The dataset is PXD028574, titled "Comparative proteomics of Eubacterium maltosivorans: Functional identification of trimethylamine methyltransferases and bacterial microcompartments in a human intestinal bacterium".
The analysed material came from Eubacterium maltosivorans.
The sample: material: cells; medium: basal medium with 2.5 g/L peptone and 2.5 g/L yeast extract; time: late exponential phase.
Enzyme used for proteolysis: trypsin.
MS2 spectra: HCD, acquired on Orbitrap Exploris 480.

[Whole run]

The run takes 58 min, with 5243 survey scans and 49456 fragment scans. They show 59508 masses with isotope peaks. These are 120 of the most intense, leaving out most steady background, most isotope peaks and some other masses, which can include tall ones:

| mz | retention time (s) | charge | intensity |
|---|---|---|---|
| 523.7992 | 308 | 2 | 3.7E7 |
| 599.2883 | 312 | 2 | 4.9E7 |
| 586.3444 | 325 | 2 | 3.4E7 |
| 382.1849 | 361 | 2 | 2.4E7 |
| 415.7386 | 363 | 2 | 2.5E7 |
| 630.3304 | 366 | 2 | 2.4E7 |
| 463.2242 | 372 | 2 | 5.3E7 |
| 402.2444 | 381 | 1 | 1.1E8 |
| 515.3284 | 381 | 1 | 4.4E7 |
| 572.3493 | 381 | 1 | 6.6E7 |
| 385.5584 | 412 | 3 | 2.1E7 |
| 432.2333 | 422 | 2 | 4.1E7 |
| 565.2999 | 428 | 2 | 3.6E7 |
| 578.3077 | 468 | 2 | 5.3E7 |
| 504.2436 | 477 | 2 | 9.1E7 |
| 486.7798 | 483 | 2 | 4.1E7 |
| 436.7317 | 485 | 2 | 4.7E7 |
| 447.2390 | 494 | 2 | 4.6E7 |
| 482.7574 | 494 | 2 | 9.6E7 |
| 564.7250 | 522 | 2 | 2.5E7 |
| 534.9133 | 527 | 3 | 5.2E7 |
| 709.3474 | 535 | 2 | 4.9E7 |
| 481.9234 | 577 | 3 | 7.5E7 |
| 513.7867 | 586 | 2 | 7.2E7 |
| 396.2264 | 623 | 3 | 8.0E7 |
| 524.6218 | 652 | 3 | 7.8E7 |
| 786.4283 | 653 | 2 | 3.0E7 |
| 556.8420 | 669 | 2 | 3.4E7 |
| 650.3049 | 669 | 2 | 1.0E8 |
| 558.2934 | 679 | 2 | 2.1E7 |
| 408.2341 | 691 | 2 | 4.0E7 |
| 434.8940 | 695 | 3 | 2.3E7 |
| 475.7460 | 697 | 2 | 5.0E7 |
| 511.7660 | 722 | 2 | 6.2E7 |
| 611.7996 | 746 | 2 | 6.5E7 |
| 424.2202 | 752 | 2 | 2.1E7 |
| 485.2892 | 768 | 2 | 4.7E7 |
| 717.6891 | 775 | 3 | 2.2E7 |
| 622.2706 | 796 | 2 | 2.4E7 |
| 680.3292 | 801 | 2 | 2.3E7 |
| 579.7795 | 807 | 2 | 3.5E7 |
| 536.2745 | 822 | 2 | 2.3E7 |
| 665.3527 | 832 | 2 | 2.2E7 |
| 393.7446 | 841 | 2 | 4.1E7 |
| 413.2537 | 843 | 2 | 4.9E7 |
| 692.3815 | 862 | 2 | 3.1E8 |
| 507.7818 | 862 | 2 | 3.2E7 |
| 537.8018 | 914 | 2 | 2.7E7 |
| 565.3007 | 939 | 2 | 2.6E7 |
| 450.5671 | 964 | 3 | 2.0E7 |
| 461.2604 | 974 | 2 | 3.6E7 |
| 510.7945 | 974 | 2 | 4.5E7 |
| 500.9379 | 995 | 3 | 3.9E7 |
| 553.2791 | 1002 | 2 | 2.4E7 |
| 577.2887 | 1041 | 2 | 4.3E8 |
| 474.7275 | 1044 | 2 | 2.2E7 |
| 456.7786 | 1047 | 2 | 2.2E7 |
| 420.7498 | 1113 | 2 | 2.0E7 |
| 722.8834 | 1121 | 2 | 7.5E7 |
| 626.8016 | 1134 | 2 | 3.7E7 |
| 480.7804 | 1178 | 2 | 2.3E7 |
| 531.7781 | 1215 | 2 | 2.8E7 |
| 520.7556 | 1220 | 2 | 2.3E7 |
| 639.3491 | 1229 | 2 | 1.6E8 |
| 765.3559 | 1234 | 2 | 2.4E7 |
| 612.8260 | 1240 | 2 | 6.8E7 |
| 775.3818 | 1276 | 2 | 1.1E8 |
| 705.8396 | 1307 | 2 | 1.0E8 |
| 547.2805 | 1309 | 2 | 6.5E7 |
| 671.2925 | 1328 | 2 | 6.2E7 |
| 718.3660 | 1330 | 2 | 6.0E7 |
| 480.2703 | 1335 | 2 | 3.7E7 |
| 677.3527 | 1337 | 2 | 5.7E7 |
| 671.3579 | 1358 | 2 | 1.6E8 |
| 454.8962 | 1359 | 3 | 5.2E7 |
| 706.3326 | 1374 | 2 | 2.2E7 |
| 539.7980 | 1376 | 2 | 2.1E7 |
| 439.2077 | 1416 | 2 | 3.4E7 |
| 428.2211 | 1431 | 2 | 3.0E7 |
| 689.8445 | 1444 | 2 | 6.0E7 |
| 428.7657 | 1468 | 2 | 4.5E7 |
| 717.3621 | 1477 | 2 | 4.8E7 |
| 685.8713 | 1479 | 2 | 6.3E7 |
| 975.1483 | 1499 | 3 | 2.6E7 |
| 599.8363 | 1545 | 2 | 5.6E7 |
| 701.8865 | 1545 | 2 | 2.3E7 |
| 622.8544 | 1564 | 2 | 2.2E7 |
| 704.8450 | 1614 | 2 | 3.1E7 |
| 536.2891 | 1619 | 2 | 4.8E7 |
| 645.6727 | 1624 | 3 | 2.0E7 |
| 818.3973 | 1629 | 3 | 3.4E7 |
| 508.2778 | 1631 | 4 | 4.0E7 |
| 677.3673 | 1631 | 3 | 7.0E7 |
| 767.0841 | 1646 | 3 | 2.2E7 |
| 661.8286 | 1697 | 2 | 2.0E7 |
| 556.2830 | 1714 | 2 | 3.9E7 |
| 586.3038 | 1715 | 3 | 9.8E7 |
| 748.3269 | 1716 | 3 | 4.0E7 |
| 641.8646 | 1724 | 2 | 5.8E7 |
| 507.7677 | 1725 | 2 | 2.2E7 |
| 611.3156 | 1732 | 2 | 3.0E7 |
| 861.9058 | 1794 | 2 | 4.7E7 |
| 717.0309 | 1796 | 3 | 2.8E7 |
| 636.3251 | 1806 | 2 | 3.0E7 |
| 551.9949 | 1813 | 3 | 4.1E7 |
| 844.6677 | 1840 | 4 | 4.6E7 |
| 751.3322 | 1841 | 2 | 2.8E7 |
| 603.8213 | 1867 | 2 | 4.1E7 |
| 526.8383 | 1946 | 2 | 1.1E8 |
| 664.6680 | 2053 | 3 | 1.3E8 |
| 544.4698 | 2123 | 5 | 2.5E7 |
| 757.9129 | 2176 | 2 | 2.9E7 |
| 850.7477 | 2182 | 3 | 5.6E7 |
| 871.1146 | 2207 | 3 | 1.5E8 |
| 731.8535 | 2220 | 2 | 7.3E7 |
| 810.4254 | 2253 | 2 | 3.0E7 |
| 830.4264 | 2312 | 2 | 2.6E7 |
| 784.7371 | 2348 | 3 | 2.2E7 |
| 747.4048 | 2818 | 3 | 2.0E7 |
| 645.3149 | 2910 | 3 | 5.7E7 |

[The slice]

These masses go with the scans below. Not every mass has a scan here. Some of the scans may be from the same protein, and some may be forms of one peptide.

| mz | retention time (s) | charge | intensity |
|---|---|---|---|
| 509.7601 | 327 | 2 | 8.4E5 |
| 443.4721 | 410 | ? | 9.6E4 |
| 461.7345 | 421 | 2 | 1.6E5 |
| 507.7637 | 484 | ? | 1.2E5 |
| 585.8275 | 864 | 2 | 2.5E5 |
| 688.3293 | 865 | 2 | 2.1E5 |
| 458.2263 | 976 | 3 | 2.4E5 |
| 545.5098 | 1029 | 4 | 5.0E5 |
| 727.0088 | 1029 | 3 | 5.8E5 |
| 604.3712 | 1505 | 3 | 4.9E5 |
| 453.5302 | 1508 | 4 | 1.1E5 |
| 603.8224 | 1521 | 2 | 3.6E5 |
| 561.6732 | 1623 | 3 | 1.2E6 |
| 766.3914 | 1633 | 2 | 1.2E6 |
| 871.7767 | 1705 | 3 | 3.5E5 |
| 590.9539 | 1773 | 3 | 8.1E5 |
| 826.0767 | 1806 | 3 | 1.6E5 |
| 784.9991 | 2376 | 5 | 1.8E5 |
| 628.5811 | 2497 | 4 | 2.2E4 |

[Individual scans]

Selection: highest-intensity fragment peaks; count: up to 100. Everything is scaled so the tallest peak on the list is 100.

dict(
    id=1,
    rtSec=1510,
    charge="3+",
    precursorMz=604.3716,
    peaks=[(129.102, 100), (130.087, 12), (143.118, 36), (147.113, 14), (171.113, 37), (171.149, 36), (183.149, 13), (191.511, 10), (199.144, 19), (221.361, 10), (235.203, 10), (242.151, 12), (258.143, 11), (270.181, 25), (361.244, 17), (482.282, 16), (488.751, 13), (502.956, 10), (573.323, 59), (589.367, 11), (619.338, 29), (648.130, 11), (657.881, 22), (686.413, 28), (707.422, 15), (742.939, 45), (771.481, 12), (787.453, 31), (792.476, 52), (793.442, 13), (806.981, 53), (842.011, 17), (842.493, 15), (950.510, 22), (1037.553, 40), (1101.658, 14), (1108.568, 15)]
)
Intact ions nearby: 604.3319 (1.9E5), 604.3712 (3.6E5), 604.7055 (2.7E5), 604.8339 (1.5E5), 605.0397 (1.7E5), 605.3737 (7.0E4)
Plausible peptides:
  KVVAVAAAGDKVVLETIK	fairly confident, 90%
From: Phosphate butyryltransferase (CPZ25_017115, A0A4P9CBH7)
Fragment assignments:
mz,ion
147.113,y1
361.244,y3
1101.658,y10
657.881,y13^2
707.422,y14^2
742.939,y15^2
792.476,y16^2
842.011,y17^2
129.102,y1-H2O
130.087,y1-NH3
242.151,int(AVA)
270.181,int(VVA)

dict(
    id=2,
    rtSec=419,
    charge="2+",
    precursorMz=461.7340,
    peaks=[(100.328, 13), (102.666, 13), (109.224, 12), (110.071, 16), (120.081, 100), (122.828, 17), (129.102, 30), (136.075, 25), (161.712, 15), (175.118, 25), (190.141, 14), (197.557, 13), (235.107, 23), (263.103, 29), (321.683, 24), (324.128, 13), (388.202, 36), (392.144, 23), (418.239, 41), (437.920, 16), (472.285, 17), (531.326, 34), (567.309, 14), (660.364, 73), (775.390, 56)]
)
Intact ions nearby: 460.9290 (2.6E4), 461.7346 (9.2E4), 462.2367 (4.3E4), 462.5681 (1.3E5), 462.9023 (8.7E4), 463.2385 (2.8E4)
Plausible peptides:
  FDEIKDR	confident, 99%
From: Phosphate butyryltransferase (CPZ25_017115, A0A4P9CBH7)
Fragment assignments:
mz,ion
175.118,y1
418.239,y3
531.326,y4
660.364,y5
775.390,y6
388.202,y6^2
263.103,b2
392.144,b3
321.683,y5-H2O^2
235.107,a2
120.081,F immonium

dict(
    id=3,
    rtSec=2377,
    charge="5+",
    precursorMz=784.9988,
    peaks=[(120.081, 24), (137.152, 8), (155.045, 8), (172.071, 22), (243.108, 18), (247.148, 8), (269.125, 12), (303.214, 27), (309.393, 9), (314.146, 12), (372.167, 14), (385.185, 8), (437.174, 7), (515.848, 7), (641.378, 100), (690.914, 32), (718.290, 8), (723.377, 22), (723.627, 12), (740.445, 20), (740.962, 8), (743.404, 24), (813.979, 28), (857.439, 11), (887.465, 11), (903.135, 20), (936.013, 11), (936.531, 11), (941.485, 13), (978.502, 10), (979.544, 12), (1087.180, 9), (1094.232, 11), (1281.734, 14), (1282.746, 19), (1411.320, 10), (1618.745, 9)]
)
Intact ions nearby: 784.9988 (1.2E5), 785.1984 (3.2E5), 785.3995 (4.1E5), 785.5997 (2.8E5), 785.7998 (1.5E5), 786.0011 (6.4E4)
Plausible peptides:
  GNAAASAVEAMELSYKEDVNDEFVVPTVIKPEVDKR	fairly confident, 90%
From: 2,3-bisphosphoglycerate-independent phosphoglycerate mutase (gpmI, A0A4P9CB31)
Fragment assignments:
mz,ion
303.214,y2
743.404,y6
641.378,y11^2
690.914,y12^2
740.445,y13^2
813.979,y14^2
936.013,y16^2
172.071,b2
243.108,b3
314.146,b4
385.185,b5
155.045,b2-NH3
120.081,F immonium

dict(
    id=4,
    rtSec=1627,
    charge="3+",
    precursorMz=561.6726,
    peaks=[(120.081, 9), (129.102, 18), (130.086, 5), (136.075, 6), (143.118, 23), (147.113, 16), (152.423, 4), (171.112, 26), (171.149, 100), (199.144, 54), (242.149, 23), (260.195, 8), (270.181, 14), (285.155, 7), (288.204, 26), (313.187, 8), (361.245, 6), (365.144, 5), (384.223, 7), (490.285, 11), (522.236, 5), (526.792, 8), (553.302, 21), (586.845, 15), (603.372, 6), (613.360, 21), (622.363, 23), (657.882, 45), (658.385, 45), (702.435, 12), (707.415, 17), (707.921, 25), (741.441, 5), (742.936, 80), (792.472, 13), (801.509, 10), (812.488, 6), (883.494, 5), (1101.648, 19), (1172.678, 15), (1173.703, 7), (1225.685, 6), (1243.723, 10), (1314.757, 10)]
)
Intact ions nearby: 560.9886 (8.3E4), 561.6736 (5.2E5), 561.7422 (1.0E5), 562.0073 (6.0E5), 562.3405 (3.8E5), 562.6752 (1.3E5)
Relative to scan 1, this peptide measures about 128.10 Da lighter. Shared peaks include scan 1's y1, y3, y10, y13^2, y14^2, y15^2 and y16^2.
Plausible peptides:
  VVAVAAAGDKVVLETIK	confident, 99%
From: Phosphate butyryltransferase (CPZ25_017115, A0A4P9CBH7)
Fragment assignments:
mz,ion
147.113,y1
260.195,y2
361.245,y3
490.285,y4
603.372,y5
702.435,y6
801.509,y7
1101.648,y10
1172.678,y11
586.845,y11^2
1243.723,y12
622.363,y12^2
1314.757,y13
657.882,y13^2
707.415,y14^2
742.936,y15^2
792.472,y16^2
199.144,b2
270.181,b3
129.102,y1-H2O
130.086,y1-NH3
613.360,y12-H2O^2
171.149,a2
143.118,int(VA-CO)
171.112,int(VA)
242.149,int(AVA)
313.187,int(AVAA)
658.385,y13^2 isotope
707.921,y14^2 isotope

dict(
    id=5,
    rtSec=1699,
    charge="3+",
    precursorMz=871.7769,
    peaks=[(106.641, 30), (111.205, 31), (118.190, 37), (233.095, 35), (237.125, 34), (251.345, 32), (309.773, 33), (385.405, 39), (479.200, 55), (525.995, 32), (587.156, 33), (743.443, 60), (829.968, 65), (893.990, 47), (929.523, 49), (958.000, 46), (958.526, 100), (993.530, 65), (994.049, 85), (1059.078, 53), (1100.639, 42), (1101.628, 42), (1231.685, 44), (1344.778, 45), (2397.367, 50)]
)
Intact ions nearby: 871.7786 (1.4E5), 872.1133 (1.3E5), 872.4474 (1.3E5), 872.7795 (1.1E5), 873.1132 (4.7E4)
Plausible peptides:
  TMTYMAGAQSGAVIMGTAKPAVLTSR	fairly confident, 90%
From: Phosphate butyryltransferase (CPZ25_017115, A0A4P9CBH7)
Fragment assignments:
mz,ion
743.443,y7
1100.639,y11
1231.685,y12
1344.778,y13
829.968,y17^2
893.990,y18^2
929.523,y19^2
993.530,y21^2
1059.078,y22^2
233.095,b2
479.200,b4-H2O

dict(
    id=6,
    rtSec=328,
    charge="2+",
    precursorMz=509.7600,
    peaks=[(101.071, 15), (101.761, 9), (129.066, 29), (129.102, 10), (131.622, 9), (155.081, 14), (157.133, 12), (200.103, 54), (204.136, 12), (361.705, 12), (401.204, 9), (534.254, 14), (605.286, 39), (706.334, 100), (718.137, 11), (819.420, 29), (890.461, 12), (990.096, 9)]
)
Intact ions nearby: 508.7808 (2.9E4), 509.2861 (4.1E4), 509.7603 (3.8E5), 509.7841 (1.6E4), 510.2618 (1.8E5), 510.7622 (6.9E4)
Plausible peptides:
  GAALTADNTGK	confident, 99%
From: Uncharacterized protein (CPZ25_000130, A0A4P9C3F3)
Fragment assignments:
mz,ion
204.136,y2
534.254,y5
605.286,y6
706.334,y7
819.420,y8
890.461,y9
129.066,b2
200.103,b3
129.102,y1-H2O
401.204,y8-H2O^2
101.071,a2

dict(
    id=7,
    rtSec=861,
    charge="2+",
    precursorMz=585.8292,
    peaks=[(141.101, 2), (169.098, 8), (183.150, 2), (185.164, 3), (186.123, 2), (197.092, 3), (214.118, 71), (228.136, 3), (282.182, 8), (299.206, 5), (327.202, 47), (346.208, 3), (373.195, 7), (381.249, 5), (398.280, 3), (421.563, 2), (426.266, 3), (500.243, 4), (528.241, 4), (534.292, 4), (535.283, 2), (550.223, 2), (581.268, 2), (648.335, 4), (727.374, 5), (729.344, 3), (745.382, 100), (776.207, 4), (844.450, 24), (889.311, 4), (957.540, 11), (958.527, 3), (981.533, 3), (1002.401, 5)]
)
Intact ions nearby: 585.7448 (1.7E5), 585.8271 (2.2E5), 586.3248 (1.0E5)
Plausible peptides: no confident match

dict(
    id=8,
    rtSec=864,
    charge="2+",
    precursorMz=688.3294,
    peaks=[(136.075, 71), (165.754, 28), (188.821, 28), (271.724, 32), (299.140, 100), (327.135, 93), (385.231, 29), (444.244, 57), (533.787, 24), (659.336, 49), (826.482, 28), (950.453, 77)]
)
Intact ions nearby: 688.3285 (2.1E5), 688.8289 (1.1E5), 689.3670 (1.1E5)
Plausible peptides:
  YYVYQGSAPAEK	fairly confident, 90%
From: Stage 0 sporulation protein A homolog (CPZ25_001380, A0A4P9C464)
Fragment assignments:
mz,ion
444.244,y4
659.336,y7
950.453,y9
327.135,b2
299.140,a2
136.075,Y immonium

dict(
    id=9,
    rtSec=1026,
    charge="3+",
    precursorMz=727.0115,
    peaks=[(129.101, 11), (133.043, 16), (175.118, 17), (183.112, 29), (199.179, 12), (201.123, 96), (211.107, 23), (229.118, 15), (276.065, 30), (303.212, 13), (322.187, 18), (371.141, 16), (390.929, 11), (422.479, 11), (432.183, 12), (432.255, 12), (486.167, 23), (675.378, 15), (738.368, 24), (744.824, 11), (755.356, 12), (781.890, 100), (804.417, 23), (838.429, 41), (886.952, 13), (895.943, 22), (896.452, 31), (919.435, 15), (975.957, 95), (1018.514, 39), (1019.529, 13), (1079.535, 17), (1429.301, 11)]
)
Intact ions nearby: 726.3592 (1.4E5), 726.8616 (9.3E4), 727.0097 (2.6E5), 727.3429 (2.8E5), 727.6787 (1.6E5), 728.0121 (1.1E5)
Plausible peptides:
  EVGCDLSENTIVDEKDEKR	confident, 99%
From: Phosphate butyryltransferase (CPZ25_017115, A0A4P9CBH7)
Fragment assignments:
mz,ion
175.118,y1
303.212,y2
432.255,y3
675.378,y5
804.417,y6
919.435,y7
1018.514,y8
738.368,y12^2
781.890,y13^2
838.429,y14^2
895.943,y15^2
975.957,y17^2
229.118,b2
211.107,b2-H2O
371.141,b4-H2O
486.167,b5-H2O
201.123,a2
276.065,int(GCD)
896.452,y15^2 isotope

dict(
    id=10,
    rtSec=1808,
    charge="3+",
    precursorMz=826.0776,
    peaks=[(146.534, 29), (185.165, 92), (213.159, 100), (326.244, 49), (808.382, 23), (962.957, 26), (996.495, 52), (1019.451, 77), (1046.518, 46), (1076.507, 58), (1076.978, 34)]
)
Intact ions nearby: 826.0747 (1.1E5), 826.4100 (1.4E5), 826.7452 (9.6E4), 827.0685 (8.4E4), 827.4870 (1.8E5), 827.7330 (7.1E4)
Plausible peptides:
  VIILNYANTDMVGHTGVMEAAEK	tentative, 60%
From: 2,3-bisphosphoglycerate-independent phosphoglycerate mutase (gpmI, A0A4P9CB31), if the peptide is right
Fragment assignments:
mz,ion
1019.451,y19^2
213.159,b2
326.244,b3
185.165,a2

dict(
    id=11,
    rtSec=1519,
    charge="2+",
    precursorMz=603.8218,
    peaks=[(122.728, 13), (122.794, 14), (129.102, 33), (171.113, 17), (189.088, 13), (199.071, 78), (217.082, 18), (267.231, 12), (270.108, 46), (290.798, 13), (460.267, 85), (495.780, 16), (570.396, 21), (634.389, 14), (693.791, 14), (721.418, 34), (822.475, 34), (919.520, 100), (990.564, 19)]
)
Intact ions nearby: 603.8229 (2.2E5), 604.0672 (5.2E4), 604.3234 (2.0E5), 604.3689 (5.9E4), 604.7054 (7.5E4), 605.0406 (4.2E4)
Plausible peptides:
  DTAPTSGLGFIK	fairly confident, 90%
From: 2,3-bisphosphoglycerate-independent phosphoglycerate mutase (gpmI, A0A4P9CB31)
Fragment assignments:
mz,ion
634.389,y6
721.418,y7
822.475,y8
919.520,y9
460.267,y9^2
990.564,y10
495.780,y10^2
217.082,b2
129.102,y1-H2O
199.071,b2-H2O
270.108,b3-H2O
189.088,a2
171.113,int(GL)

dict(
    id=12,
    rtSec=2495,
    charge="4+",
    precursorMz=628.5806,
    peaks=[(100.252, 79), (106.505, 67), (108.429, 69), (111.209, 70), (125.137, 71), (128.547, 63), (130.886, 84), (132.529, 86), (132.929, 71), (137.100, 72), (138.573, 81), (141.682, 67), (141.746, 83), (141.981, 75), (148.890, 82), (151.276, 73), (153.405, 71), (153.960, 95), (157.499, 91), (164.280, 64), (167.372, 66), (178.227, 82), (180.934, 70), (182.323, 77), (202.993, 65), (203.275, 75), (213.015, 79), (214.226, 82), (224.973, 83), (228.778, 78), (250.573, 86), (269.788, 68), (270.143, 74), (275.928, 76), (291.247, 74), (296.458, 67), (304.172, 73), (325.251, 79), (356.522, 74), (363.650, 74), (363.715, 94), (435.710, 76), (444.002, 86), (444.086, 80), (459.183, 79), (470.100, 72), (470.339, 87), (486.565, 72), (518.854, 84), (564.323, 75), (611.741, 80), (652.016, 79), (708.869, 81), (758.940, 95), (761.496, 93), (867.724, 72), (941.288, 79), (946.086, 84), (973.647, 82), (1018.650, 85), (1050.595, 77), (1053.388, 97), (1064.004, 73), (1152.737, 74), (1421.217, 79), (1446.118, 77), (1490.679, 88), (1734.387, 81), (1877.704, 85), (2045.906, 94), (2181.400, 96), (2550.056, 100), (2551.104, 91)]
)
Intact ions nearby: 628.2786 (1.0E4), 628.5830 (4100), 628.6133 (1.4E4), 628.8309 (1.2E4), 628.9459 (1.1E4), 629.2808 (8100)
Plausible peptides: no peptide assigned

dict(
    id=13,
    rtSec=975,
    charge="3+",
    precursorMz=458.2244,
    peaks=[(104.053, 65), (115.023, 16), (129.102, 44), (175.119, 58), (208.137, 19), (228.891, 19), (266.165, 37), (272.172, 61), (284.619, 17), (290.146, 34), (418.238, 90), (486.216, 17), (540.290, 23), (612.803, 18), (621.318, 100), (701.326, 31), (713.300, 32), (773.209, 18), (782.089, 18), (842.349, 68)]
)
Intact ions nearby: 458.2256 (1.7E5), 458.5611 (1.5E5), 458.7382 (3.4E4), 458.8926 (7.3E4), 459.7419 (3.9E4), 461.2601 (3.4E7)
Compared with scan 2, this peptide measures about 450.20 Da heavier. Recurring here: scan 2's y1 and y3. Shifted by that mass: that scan's b2 to 713.300 (b5 here), b3 to 842.349 (b6 here).
Plausible peptides:
  MYRFDEIKDR	fairly confident, 90%
From: Phosphate butyryltransferase (CPZ25_017115, A0A4P9CBH7)
Fragment assignments:
mz,ion
175.119,y1
290.146,y2
418.238,y3
266.165,y4^2
621.318,y9^2
713.300,b5
842.349,b6
612.803,y9-NH3^2
104.053,M immonium

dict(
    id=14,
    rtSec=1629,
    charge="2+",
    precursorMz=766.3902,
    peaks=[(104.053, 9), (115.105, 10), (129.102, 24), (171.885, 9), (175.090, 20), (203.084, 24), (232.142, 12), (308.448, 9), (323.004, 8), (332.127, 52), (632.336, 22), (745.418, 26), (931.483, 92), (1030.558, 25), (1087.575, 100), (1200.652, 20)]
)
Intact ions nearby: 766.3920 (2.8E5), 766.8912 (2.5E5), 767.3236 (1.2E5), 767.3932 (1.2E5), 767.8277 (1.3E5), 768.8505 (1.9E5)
Plausible peptides:
  MAEIGVGEIATVEGR	confident, 99%
From: 2,3-bisphosphoglycerate-independent phosphoglycerate mutase (gpmI, A0A4P9CB31)
Fragment assignments:
mz,ion
232.142,y2
632.336,y6
745.418,y7
931.483,y9
1030.558,y10
1087.575,y11
1200.652,y12
203.084,b2
332.127,b3
175.090,a2
104.053,M immonium

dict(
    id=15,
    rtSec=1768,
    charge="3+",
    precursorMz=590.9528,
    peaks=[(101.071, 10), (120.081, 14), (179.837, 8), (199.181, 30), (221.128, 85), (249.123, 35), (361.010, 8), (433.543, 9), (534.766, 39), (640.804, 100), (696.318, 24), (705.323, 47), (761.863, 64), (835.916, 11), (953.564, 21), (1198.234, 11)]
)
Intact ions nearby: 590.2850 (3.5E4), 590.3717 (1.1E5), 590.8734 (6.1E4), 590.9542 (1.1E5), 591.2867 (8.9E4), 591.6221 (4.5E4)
Plausible peptides:
  TFIEPDFAEFNRER	fairly confident, 90%
From: 2,3-bisphosphoglycerate-independent phosphoglycerate mutase (gpmI, A0A4P9CB31)
Fragment assignments:
mz,ion
534.766,y8^2
640.804,y10^2
705.323,y11^2
761.863,y12^2
249.123,b2
696.318,y11-H2O^2
221.128,a2
120.081,F immonium

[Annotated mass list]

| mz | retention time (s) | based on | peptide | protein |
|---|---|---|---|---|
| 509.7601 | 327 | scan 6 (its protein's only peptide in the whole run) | GAALTADNTGK | Uncharacterized protein (A0A4P9C3F3) (rests on one peptide) |
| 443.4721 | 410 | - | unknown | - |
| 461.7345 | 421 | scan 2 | FDEIKDR | Phosphate butyryltransferase (A0A4P9CBH7) |
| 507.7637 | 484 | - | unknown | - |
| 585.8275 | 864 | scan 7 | unknown | - |
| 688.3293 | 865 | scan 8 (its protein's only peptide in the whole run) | YYVYQGSAPAEK | Stage 0 sporulation protein A homolog (A0A4P9C464) (rests on one peptide) |
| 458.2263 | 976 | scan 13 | MYRFDEIKDR | Phosphate butyryltransferase (A0A4P9CBH7) |
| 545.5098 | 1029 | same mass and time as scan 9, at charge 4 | EVGCDLSENTIVDEKDEKR | Phosphate butyryltransferase (A0A4P9CBH7) |
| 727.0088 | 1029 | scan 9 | EVGCDLSENTIVDEKDEKR | Phosphate butyryltransferase (A0A4P9CBH7) |
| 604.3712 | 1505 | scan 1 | KVVAVAAAGDKVVLETIK | Phosphate butyryltransferase (A0A4P9CBH7) |
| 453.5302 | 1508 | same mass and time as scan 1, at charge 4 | KVVAVAAAGDKVVLETIK | Phosphate butyryltransferase (A0A4P9CBH7) |
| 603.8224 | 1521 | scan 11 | DTAPTSGLGFIK | gpmI |
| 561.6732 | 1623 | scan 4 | VVAVAAAGDKVVLETIK | Phosphate butyryltransferase (A0A4P9CBH7) |
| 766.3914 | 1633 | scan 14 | MAEIGVGEIATVEGR | gpmI |
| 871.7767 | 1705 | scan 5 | TMTYMAGAQSGAVIMGTAKPAVLTSR | Phosphate butyryltransferase (A0A4P9CBH7) |
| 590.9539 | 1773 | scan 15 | TFIEPDFAEFNRER | gpmI |
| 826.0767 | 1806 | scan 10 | VIILNYANTDMVGHTGVMEAAEK (uncertain) | gpmI, if the peptide is right |
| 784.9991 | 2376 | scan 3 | GNAAASAVEAMELSYKEDVNDEFVVPTVIKPEVDKR | gpmI |
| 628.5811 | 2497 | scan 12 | unknown | - |

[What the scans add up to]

- Scans 1, 2, 4, 5, 9 and 13: 6 peptides of Phosphate butyryltransferase (CPZ25_017115, A0A4P9CBH7). These scans cover residues 1-10, 20-37, 62-80 and 257-282 of its 304 residues.
- Scans 3, 11, 14 and 15: 4 peptides of 2,3-bisphosphoglycerate-independent phosphoglycerate mutase (gpmI, A0A4P9CB31). These scans cover residues 154-165, 171-185, 210-245 and 268-281 of its 510 residues. Scan 10 may belong here too.